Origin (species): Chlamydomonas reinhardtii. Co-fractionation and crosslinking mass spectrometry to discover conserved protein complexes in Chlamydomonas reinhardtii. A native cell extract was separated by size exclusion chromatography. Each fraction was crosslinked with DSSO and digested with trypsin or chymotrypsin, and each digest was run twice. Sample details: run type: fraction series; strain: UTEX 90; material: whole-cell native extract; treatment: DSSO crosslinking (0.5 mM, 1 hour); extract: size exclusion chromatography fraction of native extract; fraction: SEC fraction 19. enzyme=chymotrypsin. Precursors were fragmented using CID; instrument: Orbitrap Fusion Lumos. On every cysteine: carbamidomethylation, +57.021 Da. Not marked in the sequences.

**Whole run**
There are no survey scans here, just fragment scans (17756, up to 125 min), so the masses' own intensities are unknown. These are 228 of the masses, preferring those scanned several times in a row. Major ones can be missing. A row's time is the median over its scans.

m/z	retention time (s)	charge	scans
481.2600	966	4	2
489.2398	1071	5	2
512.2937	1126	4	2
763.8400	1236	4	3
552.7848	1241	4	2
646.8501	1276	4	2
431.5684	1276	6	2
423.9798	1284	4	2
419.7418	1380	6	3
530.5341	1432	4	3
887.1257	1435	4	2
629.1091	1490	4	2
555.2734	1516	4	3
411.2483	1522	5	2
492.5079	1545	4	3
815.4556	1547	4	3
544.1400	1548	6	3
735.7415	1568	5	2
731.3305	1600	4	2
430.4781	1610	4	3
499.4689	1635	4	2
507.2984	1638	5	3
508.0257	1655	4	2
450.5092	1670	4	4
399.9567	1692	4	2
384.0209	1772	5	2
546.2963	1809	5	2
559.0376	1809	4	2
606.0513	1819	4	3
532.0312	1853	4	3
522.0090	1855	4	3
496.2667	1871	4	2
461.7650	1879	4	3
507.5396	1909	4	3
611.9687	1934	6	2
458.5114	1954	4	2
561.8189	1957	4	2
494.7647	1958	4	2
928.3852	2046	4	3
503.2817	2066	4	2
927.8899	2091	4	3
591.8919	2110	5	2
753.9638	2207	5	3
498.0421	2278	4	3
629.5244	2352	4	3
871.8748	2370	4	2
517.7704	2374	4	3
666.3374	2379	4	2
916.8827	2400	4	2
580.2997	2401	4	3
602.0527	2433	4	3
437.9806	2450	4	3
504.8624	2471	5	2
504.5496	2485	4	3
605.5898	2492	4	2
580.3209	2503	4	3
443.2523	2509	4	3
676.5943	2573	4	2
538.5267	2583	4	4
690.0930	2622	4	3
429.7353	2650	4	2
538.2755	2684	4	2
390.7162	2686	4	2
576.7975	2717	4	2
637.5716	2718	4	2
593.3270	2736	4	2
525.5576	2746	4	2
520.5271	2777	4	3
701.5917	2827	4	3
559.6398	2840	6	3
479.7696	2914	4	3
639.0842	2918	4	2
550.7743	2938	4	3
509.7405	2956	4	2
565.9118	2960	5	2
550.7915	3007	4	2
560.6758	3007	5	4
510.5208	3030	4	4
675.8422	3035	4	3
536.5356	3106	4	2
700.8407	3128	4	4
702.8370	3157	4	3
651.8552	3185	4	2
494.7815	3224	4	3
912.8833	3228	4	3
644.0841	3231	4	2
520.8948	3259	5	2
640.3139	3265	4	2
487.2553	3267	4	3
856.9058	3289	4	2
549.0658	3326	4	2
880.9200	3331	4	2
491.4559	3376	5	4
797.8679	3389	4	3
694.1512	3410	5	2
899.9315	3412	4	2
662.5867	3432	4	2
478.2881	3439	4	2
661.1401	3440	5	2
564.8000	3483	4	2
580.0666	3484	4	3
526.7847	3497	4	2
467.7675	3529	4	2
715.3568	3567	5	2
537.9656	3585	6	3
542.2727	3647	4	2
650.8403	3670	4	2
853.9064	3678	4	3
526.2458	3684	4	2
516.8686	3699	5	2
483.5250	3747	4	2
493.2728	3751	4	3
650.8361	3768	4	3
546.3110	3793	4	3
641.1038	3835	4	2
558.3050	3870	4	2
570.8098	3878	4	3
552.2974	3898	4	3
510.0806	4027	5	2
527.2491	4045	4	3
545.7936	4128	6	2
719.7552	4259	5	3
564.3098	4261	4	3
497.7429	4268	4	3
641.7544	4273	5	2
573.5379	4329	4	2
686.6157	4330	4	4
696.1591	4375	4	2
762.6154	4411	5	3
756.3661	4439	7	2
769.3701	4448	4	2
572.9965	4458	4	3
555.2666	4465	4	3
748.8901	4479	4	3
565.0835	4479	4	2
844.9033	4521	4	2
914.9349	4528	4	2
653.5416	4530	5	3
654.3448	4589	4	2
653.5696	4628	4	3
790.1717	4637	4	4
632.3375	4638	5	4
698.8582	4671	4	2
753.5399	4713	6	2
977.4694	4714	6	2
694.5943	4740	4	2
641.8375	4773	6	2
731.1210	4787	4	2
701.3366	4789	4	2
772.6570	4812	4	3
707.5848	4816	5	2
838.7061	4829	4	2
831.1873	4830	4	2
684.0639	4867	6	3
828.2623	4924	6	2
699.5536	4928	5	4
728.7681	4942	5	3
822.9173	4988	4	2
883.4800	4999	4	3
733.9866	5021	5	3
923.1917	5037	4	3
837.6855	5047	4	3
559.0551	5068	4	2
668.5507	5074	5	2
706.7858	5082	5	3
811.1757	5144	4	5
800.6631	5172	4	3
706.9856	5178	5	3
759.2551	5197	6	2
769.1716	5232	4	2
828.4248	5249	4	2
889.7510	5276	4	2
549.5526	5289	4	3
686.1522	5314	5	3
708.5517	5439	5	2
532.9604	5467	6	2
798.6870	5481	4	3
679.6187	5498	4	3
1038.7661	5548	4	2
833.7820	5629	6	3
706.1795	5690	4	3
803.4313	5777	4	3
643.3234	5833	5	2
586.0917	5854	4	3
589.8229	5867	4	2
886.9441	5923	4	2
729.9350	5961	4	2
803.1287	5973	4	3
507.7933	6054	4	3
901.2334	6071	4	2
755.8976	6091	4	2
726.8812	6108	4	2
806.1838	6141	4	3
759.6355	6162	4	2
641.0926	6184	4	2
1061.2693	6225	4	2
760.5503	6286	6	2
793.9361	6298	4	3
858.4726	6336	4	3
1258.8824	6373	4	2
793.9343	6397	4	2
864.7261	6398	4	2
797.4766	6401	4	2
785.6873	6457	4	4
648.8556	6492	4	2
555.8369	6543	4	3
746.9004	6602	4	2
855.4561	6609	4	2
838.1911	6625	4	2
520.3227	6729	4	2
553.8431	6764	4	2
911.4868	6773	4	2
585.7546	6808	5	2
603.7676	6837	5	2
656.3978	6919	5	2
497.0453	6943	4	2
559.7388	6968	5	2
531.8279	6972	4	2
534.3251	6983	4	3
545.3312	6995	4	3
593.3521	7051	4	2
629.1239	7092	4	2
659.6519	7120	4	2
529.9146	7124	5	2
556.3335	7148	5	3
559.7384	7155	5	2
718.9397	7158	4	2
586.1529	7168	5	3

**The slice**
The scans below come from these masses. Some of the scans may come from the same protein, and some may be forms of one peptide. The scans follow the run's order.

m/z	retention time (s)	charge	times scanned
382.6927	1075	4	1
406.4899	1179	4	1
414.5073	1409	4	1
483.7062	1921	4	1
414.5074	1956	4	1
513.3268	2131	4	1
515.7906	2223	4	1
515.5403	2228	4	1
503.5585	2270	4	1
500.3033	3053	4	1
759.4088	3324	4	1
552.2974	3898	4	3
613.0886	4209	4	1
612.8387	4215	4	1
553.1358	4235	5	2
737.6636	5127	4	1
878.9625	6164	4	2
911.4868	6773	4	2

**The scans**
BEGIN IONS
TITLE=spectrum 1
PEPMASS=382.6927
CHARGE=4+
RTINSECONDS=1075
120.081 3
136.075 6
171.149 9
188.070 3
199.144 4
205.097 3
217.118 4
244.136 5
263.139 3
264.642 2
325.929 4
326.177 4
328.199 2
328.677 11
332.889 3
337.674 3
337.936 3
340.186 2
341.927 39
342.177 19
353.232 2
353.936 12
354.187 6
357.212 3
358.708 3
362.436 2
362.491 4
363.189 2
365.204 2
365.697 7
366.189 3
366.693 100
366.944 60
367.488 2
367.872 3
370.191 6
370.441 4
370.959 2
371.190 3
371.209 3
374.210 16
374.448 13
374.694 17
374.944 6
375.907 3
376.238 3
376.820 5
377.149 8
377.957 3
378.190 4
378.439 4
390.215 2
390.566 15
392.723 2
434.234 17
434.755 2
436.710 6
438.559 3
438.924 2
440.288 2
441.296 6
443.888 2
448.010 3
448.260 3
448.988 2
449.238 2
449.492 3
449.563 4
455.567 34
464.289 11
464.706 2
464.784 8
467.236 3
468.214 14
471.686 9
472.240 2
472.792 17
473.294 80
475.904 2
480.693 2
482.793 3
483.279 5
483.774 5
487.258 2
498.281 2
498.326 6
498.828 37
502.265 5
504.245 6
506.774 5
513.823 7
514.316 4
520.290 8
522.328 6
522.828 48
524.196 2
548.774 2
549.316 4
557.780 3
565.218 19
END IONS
Interpretation: unknown

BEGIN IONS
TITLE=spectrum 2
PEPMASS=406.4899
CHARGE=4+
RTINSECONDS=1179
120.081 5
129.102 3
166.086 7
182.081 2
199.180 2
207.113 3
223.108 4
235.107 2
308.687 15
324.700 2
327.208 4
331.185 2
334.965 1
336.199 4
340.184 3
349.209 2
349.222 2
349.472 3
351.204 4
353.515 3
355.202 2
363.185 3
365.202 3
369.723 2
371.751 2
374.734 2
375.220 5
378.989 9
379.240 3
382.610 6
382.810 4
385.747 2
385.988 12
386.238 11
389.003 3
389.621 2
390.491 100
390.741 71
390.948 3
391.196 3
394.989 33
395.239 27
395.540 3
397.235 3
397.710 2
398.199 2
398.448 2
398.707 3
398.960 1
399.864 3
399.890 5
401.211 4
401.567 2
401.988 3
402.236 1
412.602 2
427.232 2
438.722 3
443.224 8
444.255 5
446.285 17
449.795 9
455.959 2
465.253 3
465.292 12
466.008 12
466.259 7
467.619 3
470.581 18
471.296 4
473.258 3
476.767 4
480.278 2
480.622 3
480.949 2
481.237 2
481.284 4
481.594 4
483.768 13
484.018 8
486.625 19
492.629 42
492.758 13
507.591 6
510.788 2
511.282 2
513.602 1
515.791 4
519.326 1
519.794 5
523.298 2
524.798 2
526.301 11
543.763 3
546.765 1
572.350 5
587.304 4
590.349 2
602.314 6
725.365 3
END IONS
Interpretation: SRVTKVVKGGKLM[+15.9949]GF, probability 90%
Matched peaks: 166.086 is y1; 223.108 is y2; 725.365 is y7; 363.185 is y7 2+; 427.232 is y8 2+; 476.767 is y9 2+; 526.301 is y10 2+; 351.204 is y10 3+; 590.349 is y11 2+; 444.255 is b4; 572.350 is b5; 385.747 is b7 2+; 449.795 is b8 2+; 467.619 is b13 3+; 486.625 is b14 3+; 331.185 is y7-CH4SO 2+; 327.208 is b6-H2O 2+; 390.491 is prec-CH4SO 4+; 401.988 is prec-H2O 4+; 402.236 is prec-NH3 4+; 120.081 is immonium F; 390.741 is prec-CH4SO 4+ M+1

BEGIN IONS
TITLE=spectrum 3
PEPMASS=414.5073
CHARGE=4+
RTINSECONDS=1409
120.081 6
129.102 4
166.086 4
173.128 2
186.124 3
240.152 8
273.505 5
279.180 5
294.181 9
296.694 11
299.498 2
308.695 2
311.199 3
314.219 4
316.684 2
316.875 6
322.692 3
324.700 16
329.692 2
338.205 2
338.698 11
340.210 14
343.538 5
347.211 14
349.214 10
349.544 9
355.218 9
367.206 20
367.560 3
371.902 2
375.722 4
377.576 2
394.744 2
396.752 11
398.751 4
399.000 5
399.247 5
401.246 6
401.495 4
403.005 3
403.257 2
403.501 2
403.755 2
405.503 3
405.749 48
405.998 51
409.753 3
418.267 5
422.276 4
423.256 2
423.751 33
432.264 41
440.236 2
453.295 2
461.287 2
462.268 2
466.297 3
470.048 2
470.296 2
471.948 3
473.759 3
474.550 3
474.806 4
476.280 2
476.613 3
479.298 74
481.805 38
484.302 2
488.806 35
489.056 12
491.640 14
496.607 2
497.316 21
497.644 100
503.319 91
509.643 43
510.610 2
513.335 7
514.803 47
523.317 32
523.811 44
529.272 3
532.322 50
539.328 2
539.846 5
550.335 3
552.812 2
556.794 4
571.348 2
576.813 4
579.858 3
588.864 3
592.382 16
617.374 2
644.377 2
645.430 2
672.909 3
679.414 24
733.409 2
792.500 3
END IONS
Interpretation: KLRGTHGIISIGKKF, probability 99%
Matched peaks: 166.086 is y1; 294.181 is y2; 422.276 is y3; 479.298 is y4; 240.152 is y4 2+; 592.382 is y5; 296.694 is y5 2+; 679.414 is y6; 340.210 is y6 2+; 792.500 is y7; 396.752 is y7 2+; 453.295 is y8 2+; 481.805 is y9 2+; 550.335 is y10 2+; 471.948 is y13 3+; 509.643 is y14 3+; 186.124 is b5 3+; 347.211 is b6 2+; 375.722 is b7 2+; 432.264 is b8 2+; 488.806 is b9 2+; 532.322 is b10 2+; 355.218 is b10 3+; 588.864 is b11 2+; 617.374 is b12 2+; 497.316 is b14 3+; 461.287 is y4-H2O; 462.268 is y4-NH3; 539.328 is b5-NH3; 338.205 is b6-H2O 2+; 338.698 is b6-NH3 2+; 733.409 is b7-NH3; 367.206 is b7-NH3 2+; 423.256 is b8-H2O 2+; 423.751 is b8-NH3 2+; 523.317 is b10-H2O 2+; 523.811 is b10-NH3 2+; 579.858 is b11-H2O 2+; 672.909 is b13-NH3 2+; 314.219 is internal GKK; 120.081 is immonium F

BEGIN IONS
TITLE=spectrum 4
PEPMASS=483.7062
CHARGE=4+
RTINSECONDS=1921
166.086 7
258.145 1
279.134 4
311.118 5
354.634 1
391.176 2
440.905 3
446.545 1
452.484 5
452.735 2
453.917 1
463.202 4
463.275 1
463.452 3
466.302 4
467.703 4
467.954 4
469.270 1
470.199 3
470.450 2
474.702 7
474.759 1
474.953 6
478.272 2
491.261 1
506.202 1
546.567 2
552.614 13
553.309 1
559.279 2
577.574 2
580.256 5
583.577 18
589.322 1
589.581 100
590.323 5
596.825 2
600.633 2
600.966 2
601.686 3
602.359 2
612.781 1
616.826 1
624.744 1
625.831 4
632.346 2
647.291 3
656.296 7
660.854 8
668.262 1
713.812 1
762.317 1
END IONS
Interpretation: RSM[+15.9949]DDSGDHKLTYDEF, probability 90%
Matched peaks: 166.086 is y1; 612.781 is y10 2+; 656.296 is y11 2+; 713.812 is y12 2+; 391.176 is b3; 506.202 is b4; 311.118 is b5 2+; 354.634 is b6 2+; 546.567 is b14 3+; 589.581 is b15 3+; 647.291 is y11-H2O 2+; 762.317 is y13-H2O 2+

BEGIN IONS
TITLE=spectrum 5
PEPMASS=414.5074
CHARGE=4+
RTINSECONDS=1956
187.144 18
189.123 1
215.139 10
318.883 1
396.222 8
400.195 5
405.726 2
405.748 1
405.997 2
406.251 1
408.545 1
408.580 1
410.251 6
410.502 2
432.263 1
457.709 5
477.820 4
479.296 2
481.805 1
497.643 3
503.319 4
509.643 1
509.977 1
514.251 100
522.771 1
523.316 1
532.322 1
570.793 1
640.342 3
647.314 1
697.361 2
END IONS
The same precursor as scan 3, but 9 min later. Shared peaks include scan 3's b8 2+, b10 2+, y4, y9 2+ and y14 3+.
Interpretation: KLRGTHGIISIGKKF, probability 90%
Matched peaks: 479.296 is y4; 481.805 is y9 2+; 509.643 is y14 3+; 432.263 is b8 2+; 532.322 is b10 2+; 523.316 is b10-H2O 2+; 410.251 is prec-NH3 4+; 410.502 is prec-NH3 4+ M+1; 509.977 is y14 3+ M+1

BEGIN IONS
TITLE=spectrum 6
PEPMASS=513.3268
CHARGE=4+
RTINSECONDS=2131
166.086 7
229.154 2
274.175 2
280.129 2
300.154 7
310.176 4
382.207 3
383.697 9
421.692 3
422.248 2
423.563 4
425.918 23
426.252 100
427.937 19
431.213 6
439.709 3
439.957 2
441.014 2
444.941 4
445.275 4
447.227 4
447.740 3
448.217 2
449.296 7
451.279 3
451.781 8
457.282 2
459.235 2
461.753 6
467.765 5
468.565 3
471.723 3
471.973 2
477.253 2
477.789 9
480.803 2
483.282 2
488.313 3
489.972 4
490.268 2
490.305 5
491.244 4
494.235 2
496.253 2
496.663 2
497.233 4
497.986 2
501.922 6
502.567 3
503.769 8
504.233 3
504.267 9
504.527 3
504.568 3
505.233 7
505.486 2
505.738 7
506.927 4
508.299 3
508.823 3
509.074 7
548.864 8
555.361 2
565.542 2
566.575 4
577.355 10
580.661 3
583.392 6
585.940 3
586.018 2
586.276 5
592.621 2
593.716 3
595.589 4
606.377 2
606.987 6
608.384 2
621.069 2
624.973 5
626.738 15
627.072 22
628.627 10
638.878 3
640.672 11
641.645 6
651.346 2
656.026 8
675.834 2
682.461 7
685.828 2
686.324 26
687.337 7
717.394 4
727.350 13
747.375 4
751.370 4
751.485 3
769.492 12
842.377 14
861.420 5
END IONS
Interpretation: TAVKRALVDAKKSVVRVPL, probability 99%
Matched peaks: 229.154 is y2; 583.392 is y5; 682.461 is y6; 769.492 is y7; 449.296 is y8 2+; 548.864 is y10 2+; 606.377 is y11 2+; 593.716 is y16 3+; 626.738 is y17 3+; 477.789 is b9 2+; 577.355 is b11 2+; 427.937 is b12 3+; 489.972 is b14 3+; 751.485 is y7-H2O; 508.823 is prec-H2O 4+; 509.074 is prec-NH3 4+; 490.305 is b14 3+ M+1; 627.072 is y17 3+ M+1

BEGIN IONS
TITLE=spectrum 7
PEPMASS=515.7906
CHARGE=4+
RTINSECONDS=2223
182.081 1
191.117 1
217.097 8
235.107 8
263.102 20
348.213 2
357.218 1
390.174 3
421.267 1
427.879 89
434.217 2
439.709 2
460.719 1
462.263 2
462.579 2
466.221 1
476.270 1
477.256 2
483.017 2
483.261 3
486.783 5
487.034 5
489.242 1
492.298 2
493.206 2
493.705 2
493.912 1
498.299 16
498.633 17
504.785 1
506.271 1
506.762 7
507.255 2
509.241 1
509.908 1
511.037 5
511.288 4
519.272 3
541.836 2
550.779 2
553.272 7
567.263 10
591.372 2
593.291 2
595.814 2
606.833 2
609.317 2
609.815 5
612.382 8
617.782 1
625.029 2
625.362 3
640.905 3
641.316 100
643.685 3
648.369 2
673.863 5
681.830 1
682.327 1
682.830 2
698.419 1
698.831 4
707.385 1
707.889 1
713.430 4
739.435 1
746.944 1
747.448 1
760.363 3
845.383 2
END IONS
Interpretation: DASRHPDVVAGIKTPRQVL as its M+1 isotope, probability 99%
Matched peaks: 612.382 is y5; 713.430 is y6; 357.218 is y6 2+; 421.267 is y7 2+; 541.836 is y10 2+; 591.372 is y11 2+; 640.905 is y12 2+; 698.419 is y13 2+; 746.944 is y14 2+; 498.299 is y14 3+; 625.029 is y17 3+; 486.783 is y18 4+; 567.263 is b5; 390.174 is b7 2+; 439.709 is b8 2+; 489.242 is b9 2+; 553.272 is b11 2+; 609.815 is b12 2+; 673.863 is b13 2+; 483.261 is b14 3+; 348.213 is y6-H2O 2+; 511.037 is prec-H2O 4+; 511.288 is prec-NH3 4+; 487.034 is y18 4+ M+1; 498.633 is y14 3+ M+1; 625.362 is y17 3+ M+1; 747.448 is y14 2+ M+1

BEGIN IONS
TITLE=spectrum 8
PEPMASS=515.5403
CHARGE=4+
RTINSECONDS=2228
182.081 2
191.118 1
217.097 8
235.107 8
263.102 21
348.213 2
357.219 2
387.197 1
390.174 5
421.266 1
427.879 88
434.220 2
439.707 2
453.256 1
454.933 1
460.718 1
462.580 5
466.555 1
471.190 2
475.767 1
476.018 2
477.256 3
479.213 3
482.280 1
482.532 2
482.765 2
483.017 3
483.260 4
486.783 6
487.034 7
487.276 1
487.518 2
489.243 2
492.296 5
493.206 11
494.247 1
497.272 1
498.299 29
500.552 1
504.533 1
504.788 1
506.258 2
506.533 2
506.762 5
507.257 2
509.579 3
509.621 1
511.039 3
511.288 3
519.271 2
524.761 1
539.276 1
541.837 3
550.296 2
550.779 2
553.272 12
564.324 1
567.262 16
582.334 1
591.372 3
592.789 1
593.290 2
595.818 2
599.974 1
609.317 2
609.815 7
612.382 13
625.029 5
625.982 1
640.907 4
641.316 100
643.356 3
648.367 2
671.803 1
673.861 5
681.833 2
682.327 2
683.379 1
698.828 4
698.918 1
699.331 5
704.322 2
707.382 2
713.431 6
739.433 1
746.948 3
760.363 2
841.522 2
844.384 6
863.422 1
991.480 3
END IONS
Interpretation: DASRHPDVVAGIKTPRQVL, probability 99%
Matched peaks: 612.382 is y5; 713.431 is y6; 357.219 is y6 2+; 841.522 is y7; 421.266 is y7 2+; 541.837 is y10 2+; 591.372 is y11 2+; 640.907 is y12 2+; 746.948 is y14 2+; 498.299 is y14 3+; 625.029 is y17 3+; 486.783 is y18 4+; 567.262 is b5; 390.174 is b7 2+; 439.707 is b8 2+; 489.243 is b9 2+; 524.761 is b10 2+; 553.272 is b11 2+; 609.815 is b12 2+; 673.861 is b13 2+; 483.260 is b14 3+; 643.356 is b18 3+; 348.213 is y6-H2O 2+; 511.039 is prec-H2O 4+; 511.288 is prec-NH3 4+; 487.034 is y18 4+ M+1

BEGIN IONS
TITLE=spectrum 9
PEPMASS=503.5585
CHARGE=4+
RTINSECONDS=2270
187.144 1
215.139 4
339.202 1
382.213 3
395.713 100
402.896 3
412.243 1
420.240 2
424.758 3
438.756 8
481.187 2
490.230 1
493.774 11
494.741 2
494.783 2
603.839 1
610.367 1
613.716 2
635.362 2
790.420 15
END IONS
Interpretation: TAALKLRGTHGIISIGKKF, probability 60%
Matched peaks: 613.716 is y17 3+; 610.367 is b12 2+; 339.202 is b4-H2O

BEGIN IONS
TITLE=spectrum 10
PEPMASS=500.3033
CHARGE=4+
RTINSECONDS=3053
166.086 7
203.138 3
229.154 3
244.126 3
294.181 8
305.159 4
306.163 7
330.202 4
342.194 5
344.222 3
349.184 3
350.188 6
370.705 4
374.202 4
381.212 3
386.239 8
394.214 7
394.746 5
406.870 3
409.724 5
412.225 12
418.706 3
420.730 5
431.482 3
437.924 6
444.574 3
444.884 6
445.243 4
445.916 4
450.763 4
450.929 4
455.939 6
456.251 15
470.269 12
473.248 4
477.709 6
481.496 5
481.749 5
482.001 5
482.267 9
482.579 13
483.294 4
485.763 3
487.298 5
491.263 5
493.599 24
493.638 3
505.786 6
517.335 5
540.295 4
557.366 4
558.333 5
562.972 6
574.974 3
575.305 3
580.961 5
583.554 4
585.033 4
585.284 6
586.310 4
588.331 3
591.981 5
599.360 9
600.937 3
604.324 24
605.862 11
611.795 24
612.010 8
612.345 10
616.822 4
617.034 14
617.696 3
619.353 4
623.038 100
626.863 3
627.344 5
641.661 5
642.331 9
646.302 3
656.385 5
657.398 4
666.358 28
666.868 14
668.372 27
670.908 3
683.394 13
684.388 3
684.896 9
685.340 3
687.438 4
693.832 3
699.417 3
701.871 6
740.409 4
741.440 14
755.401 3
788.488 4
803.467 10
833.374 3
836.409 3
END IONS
Interpretation: AAVKAKLTEQGITGIKSVAL, probability 90%
Matched peaks: 203.138 is y2; 517.335 is y5; 687.438 is y7; 344.222 is y7 2+; 788.488 is y8; 394.746 is y8 2+; 605.862 is b12 2+; 656.385 is b13 2+; 437.924 is b13 3+; 684.896 is b14 2+; 741.440 is b15 2+; 599.360 is b18 3+; 623.038 is b19 3+; 386.239 is internal GIKS

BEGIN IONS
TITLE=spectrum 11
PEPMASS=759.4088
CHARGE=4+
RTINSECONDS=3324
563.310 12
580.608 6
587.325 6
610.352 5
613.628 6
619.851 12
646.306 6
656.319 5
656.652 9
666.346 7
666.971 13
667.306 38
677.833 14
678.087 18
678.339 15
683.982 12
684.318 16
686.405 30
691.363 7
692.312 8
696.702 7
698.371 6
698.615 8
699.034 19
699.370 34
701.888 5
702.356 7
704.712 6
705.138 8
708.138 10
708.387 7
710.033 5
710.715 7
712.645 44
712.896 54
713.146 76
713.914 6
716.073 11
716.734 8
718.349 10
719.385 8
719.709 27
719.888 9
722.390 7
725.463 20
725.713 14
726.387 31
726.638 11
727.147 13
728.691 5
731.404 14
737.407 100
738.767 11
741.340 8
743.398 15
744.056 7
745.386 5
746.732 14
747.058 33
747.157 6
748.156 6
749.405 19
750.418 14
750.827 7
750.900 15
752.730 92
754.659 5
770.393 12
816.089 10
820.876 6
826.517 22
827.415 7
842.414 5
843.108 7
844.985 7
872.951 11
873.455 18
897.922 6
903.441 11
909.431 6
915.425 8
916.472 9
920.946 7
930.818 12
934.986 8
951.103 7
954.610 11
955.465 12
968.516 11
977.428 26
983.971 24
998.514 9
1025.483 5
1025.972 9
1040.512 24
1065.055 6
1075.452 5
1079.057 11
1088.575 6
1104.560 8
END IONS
Interpretation: ADLENRYDASRHPDVVAGIKTPRQVLL as its M+1 isotope, probability 90%
Matched peaks: 725.463 is y6; 826.517 is y7; 954.610 is y8; 686.405 is y19 3+; 712.645 is y25 4+; 977.428 is b8; 646.306 is b11 2+; 820.876 is b14 2+; 580.608 is b15 3+; 613.628 is b16 3+; 955.465 is b17 2+; 983.971 is b18 2+; 656.319 is b18 3+; 1040.512 is b19 2+; 1104.560 is b20 2+; 770.393 is b21 3+; 754.659 is prec-H2O 4+; 656.652 is b18 3+ M+1; 712.896 is y25 4+ M+1; 713.146 is y25 4+ M+2

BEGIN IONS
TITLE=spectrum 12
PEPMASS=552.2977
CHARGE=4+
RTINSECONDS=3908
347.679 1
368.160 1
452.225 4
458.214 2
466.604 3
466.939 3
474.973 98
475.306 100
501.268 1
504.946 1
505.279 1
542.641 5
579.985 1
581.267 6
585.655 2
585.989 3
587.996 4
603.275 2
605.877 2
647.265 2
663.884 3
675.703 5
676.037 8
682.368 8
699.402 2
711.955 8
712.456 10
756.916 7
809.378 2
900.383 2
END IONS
Interpretation: KVLDKTGDGVVTLADLENRY, probability 90%
Matched peaks: 452.225 is y3; 581.267 is y4; 347.679 is y5 2+; 809.378 is y6; 663.884 is b13 2+; 699.402 is b14 2+; 466.604 is b14 3+; 756.916 is b15 2+; 504.946 is b15 3+; 542.641 is b16 3+; 585.655 is b17 3+; 675.703 is b19 3+; 466.939 is b14 3+ M+1; 505.279 is b15 3+ M+1; 585.989 is b17 3+ M+1; 676.037 is b19 3+ M+1

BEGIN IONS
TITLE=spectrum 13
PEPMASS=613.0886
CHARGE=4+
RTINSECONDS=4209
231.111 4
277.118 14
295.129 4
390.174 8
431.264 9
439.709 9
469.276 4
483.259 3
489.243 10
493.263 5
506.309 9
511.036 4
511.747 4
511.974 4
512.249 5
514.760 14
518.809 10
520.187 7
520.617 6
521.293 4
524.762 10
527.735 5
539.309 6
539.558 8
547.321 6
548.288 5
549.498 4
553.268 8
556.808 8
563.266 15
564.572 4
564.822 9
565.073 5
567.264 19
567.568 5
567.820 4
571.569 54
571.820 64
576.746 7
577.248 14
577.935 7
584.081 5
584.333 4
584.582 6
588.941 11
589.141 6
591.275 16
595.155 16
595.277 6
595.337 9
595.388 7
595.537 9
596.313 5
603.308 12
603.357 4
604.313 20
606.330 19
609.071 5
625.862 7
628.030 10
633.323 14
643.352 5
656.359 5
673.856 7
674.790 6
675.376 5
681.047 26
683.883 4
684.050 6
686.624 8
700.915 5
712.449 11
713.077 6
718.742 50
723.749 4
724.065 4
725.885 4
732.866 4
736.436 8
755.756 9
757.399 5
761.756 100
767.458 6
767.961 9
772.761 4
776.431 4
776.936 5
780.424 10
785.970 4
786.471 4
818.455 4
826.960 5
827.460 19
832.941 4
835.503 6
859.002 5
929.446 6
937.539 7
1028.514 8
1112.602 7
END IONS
Interpretation: DASRHPDVVAGIKTPRQVLLEF as its M+1 isotope, probability 99%
Matched peaks: 295.129 is y2; 521.293 is y4; 700.915 is y12 2+; 736.436 is y13 2+; 785.970 is y14 2+; 835.503 is y15 2+; 628.030 is y17 3+; 584.081 is y21 4+; 567.264 is b5; 390.174 is b7 2+; 439.709 is b8 2+; 489.243 is b9 2+; 524.762 is b10 2+; 553.268 is b11 2+; 673.856 is b13 2+; 483.259 is b14 3+; 643.352 is b18 3+; 681.047 is b19 3+; 718.742 is b20 3+; 761.756 is b21 3+; 277.118 is y2-H2O; 584.333 is y21 4+ M+1; 584.582 is y21 4+ M+2; 786.471 is y14 2+ M+1

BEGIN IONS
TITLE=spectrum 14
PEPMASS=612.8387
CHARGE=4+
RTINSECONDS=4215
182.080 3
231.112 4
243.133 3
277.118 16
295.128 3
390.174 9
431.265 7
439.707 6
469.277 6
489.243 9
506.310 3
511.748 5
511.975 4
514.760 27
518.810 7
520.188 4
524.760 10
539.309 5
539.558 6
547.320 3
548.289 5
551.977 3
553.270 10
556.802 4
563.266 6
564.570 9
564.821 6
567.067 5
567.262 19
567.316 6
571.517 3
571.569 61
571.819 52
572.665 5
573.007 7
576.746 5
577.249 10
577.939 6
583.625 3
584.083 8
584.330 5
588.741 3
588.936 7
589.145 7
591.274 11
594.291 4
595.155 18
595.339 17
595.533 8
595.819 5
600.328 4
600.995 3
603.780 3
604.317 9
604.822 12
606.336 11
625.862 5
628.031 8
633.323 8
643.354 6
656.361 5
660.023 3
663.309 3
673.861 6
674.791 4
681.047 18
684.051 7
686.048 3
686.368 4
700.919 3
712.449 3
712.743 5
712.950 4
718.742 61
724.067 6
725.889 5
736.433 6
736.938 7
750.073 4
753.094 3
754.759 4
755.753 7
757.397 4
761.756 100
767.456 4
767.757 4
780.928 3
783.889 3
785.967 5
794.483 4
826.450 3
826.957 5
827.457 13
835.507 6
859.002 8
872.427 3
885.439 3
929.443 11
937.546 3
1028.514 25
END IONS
Against scan 8, this peptide measures about 389.19 Da heavier. The peaks in common include that scan's b5, b7 2+, b8 2+, b9 2+, b10 2+, b11 2+, b13 2+ and b18 3+. Moved by the same mass, divided by the ion's charge: that scan's y10 2+ to 736.433 (y13 2+ here), y11 2+ to 785.967 (y14 2+ here), y12 2+ to 835.507 (y15 2+ here), y14 3+ to 628.031 (y17 3+ here), y17 3+ to 754.759 (y20 3+ here).
Interpretation: DASRHPDVVAGIKTPRQVLLEF, probability 99%
Matched peaks: 295.128 is y2; 700.919 is y12 2+; 736.433 is y13 2+; 785.967 is y14 2+; 835.507 is y15 2+; 628.031 is y17 3+; 754.759 is y20 3+; 584.083 is y21 4+; 567.262 is b5; 390.174 is b7 2+; 439.707 is b8 2+; 489.243 is b9 2+; 524.760 is b10 2+; 553.270 is b11 2+; 673.861 is b13 2+; 643.354 is b18 3+; 681.047 is b19 3+; 718.742 is b20 3+; 761.756 is b21 3+; 277.118 is y2-H2O; 584.330 is y21 4+ M+1; 736.938 is y13 2+ M+1

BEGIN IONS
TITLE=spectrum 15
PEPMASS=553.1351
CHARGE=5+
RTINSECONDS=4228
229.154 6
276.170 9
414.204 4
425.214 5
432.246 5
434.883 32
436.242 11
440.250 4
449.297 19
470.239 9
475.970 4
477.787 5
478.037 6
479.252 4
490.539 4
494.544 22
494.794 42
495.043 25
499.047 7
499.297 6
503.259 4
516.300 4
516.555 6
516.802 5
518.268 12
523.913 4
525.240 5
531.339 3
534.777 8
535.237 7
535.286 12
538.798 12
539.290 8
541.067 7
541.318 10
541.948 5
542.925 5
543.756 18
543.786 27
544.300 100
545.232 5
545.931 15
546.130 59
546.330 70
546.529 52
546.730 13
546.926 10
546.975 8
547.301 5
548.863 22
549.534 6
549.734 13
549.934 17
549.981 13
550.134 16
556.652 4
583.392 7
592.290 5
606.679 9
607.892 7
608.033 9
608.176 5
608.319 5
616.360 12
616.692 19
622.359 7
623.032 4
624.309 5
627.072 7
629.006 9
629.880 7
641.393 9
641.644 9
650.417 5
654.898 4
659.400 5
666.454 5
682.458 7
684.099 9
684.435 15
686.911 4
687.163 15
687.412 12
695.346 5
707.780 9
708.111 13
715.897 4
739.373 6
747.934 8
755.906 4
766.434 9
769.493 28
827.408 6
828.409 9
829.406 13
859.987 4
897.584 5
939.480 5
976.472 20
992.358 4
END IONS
Against scan 6, this peptide measures about 711.36 Da heavier. Shared peaks include that scan's y2, y5, y6, y7, y8 2+ and y10 2+.
Interpretation: QAGREVATAVKRALVDAKKSVVRVPL, probability 90%
Matched peaks: 229.154 is y2; 583.392 is y5; 682.458 is y6; 769.493 is y7; 897.584 is y8; 449.297 is y8 2+; 548.863 is y10 2+; 650.417 is y18 3+; 684.099 is y19 3+; 707.780 is y20 3+; 622.359 is b18 3+; 525.240 is b5-NH3; 624.309 is b6-NH3; 695.346 is b7-NH3; 859.987 is b17-H2O 2+; 549.534 is prec-H2O 5+; 549.734 is prec-NH3 5+; 549.934 is prec-NH3 5+ M+1; 550.134 is prec-NH3 5+ M+2; 684.435 is y19 3+ M+1; 708.111 is y20 3+ M+1

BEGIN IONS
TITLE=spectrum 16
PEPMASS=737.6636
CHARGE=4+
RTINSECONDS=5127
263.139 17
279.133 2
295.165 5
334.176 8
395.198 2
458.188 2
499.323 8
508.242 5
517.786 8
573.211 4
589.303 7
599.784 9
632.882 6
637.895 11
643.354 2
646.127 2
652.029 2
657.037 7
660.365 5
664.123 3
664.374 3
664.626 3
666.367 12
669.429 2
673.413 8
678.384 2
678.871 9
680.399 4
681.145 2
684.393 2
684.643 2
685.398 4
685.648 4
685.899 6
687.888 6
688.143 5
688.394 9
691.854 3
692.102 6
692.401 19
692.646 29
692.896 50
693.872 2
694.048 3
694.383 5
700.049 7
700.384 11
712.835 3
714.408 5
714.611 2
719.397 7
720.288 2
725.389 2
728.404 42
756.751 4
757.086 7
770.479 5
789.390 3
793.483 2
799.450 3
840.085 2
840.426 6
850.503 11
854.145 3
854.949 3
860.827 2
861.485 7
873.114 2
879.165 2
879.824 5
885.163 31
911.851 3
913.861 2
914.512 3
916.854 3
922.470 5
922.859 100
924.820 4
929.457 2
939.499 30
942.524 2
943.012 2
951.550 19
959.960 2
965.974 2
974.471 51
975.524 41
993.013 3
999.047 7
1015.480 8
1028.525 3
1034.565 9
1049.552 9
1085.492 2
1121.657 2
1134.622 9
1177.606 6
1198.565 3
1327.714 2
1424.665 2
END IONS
Interpretation: DVDTKDLAAVKAKLTEQGITGIKSVALY, probability 99%
Matched peaks: 295.165 is y2; 680.399 is y6; 793.483 is y7; 850.503 is y8; 951.550 is y9; 1121.657 is y11; 911.851 is y26 3+; 929.457 is b9; 1028.525 is b10; 678.384 is b13 2+; 999.047 is b19 2+; 666.367 is b19 3+; 700.049 is b20 3+; 1134.622 is b22 2+; 756.751 is b22 3+; 799.450 is b23 3+; 861.485 is b25 3+; 885.163 is b26 3+; 922.859 is b27 3+; 700.384 is b20 3+ M+1; 757.086 is b22 3+ M+1

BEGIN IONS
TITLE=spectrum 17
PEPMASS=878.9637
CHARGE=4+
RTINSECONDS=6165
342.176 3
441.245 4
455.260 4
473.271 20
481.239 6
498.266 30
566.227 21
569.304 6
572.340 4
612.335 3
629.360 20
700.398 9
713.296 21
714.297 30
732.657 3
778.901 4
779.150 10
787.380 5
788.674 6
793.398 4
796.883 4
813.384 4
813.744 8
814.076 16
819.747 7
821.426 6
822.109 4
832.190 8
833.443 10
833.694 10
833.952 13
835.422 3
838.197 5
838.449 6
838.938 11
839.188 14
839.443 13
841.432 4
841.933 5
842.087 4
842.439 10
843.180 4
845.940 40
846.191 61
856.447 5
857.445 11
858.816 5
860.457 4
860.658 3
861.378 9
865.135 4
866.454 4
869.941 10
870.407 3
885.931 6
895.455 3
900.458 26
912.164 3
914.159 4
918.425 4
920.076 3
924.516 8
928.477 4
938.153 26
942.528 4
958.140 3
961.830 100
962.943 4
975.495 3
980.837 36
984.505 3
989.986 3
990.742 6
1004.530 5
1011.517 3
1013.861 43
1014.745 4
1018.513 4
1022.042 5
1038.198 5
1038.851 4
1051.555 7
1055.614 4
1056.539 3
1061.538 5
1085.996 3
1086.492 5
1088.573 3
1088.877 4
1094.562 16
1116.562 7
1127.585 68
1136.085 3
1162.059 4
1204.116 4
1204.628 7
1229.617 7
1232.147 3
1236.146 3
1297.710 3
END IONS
Interpretation: NAARCVM[+15.9949]VPAADGTGVLAGSSIRSVLELAGVQNVL as its M+1 isotope, probability 90%
Matched peaks: 473.271 is y4; 572.340 is y5; 629.360 is y6; 700.398 is y7; 942.528 is y9; 1055.614 is y10; 1297.710 is y27 2+; 918.425 is b8; 885.931 is b18 2+; 819.747 is b25 3+; 857.445 is b26 3+; 900.458 is b27 3+; 938.153 is b28 3+; 961.830 is b29 3+; 980.837 is b30 3+; 1013.861 is b31 3+; 1056.539 is b32 3+; 1094.562 is b33 3+; 1127.585 is b34 3+; 455.260 is y4-H2O; 612.335 is y6-NH3; 924.516 is y9-H2O; 342.176 is internal VQN; 441.245 is internal VQNV

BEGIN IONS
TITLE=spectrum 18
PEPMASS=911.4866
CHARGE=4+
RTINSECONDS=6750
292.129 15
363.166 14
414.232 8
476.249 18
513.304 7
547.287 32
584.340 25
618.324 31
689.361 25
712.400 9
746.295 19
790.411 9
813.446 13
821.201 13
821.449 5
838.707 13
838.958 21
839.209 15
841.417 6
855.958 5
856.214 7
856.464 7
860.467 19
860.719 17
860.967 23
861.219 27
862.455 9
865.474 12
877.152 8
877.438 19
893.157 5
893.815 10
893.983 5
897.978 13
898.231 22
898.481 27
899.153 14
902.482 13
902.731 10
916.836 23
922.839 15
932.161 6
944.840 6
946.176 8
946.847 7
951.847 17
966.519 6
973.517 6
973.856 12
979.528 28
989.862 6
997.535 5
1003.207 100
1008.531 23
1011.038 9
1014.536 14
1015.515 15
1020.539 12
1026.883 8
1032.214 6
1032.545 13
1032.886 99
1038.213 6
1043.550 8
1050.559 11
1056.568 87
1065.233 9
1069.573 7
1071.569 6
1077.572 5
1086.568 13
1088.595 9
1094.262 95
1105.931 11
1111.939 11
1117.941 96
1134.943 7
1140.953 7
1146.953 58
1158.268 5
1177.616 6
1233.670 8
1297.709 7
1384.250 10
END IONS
Interpretation: AAISAVAGATDSPGVRDALTTLVKSLQTASTAAAIASW, probability 99%
Matched peaks: 292.129 is y2; 363.166 is y3; 476.249 is y4; 547.287 is y5; 618.324 is y6; 689.361 is y7; 790.411 is y8; 877.438 is y9; 1020.539 is y31 3+; 414.232 is b5; 513.304 is b6; 584.340 is b7; 712.400 is b9; 813.446 is b10; 862.455 is b19 2+; 1069.573 is b23 2+; 1233.670 is b26 2+; 1297.709 is b27 2+; 865.474 is b27 3+; 899.153 is b28 3+; 922.839 is b29 3+; 951.847 is b30 3+; 1032.886 is b33 3+; 1056.568 is b34 3+; 1094.262 is b35 3+; 1117.941 is b36 3+; 1146.953 is b37 3+; 1011.038 is b22-H2O 2+

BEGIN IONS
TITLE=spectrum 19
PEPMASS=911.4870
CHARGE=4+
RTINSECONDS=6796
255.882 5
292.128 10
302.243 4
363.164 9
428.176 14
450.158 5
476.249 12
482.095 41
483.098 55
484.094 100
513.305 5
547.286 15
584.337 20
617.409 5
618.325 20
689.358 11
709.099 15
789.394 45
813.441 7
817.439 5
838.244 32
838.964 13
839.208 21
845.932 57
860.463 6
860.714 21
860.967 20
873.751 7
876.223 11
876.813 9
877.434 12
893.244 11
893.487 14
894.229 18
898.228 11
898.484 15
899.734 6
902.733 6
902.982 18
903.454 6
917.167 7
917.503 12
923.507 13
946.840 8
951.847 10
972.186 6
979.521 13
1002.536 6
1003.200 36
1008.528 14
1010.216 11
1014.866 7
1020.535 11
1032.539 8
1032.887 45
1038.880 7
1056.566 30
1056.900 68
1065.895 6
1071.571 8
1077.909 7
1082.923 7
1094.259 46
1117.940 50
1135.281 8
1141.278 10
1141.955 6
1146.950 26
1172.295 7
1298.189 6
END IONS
Same precursor as scan 18. The peaks in common include scan 18's y2, y3, y4, y5, y6, y7, y9 and y31 3+.
Interpretation: AAISAVAGATDSPGVRDALTTLVKSLQTASTAAAIASW, probability 90%
Matched peaks: 292.128 is y2; 363.164 is y3; 476.249 is y4; 547.286 is y5; 618.325 is y6; 689.358 is y7; 877.434 is y9; 876.813 is y26 3+; 1020.535 is y31 3+; 513.305 is b6; 584.337 is b7; 813.441 is b10; 951.847 is b30 3+; 1032.887 is b33 3+; 1056.566 is b34 3+; 1094.259 is b35 3+; 1117.940 is b36 3+; 1146.950 is b37 3+; 1056.900 is b34 3+ M+1

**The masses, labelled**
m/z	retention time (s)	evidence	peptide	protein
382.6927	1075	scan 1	no label	-
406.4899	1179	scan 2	SRVTKVVKGGKLM[+15.9949]GF	Uncharacterized protein (A8J8M5)
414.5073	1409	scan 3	KLRGTHGIISIGKKF	EF-hand domain-containing protein (A0A2K3DYQ5)
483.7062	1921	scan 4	RSM[+15.9949]DDSGDHKLTYDEF	EF-hand domain-containing protein (A0A2K3DYQ5)
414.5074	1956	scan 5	KLRGTHGIISIGKKF	EF-hand domain-containing protein (A0A2K3DYQ5)
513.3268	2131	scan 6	TAVKRALVDAKKSVVRVPL	Uncharacterized protein (A8J8M5)
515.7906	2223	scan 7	DASRHPDVVAGIKTPRQVL as its M+1 isotope	EF-hand domain-containing protein (A0A2K3DYQ5)
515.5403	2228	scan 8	DASRHPDVVAGIKTPRQVL	EF-hand domain-containing protein (A0A2K3DYQ5)
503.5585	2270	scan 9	TAALKLRGTHGIISIGKKF (uncertain)	EF-hand domain-containing protein (A0A2K3DYQ5), if the peptide is right
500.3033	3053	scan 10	AAVKAKLTEQGITGIKSVAL	EF-hand domain-containing protein (A0A2K3DYQ5)
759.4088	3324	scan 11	ADLENRYDASRHPDVVAGIKTPRQVLL as its M+1 isotope	EF-hand domain-containing protein (A0A2K3DYQ5)
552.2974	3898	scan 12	KVLDKTGDGVVTLADLENRY	EF-hand domain-containing protein (A0A2K3DYQ5)
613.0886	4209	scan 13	DASRHPDVVAGIKTPRQVLLEF as its M+1 isotope	EF-hand domain-containing protein (A0A2K3DYQ5)
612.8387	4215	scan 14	DASRHPDVVAGIKTPRQVLLEF	EF-hand domain-containing protein (A0A2K3DYQ5)
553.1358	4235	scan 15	QAGREVATAVKRALVDAKKSVVRVPL	Uncharacterized protein (A8J8M5)
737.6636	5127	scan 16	DVDTKDLAAVKAKLTEQGITGIKSVALY	EF-hand domain-containing protein (A0A2K3DYQ5)
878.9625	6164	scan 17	NAARCVM[+15.9949]VPAADGTGVLAGSSIRSVLELAGVQNVL as its M+1 isotope	Uncharacterized protein (A8J8M5)
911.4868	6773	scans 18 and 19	AAISAVAGATDSPGVRDALTTLVKSLQTASTAAAIASW	EF-hand domain-containing protein (A0A2K3DYQ5)

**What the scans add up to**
- Scans 2, 6, 15 and 17: 4 peptides of Uncharacterized protein (CHLRE_16g659950v5, A8J8M5). These scans cover residues 521-535, 553-578 and 593-627 of its 673 residues.
- Scans 3, 4, 5, 7, 8, 10, 11, 12, 13, 14, 16, 18 and 19: 9 peptides of EF-hand domain-containing protein (CHLRE_03g197500v5, A0A2K3DYQ5). These scans cover residues 75-112, 148-178, 235-276 and 363-390 of its 456 residues. Scan 9 may belong here too.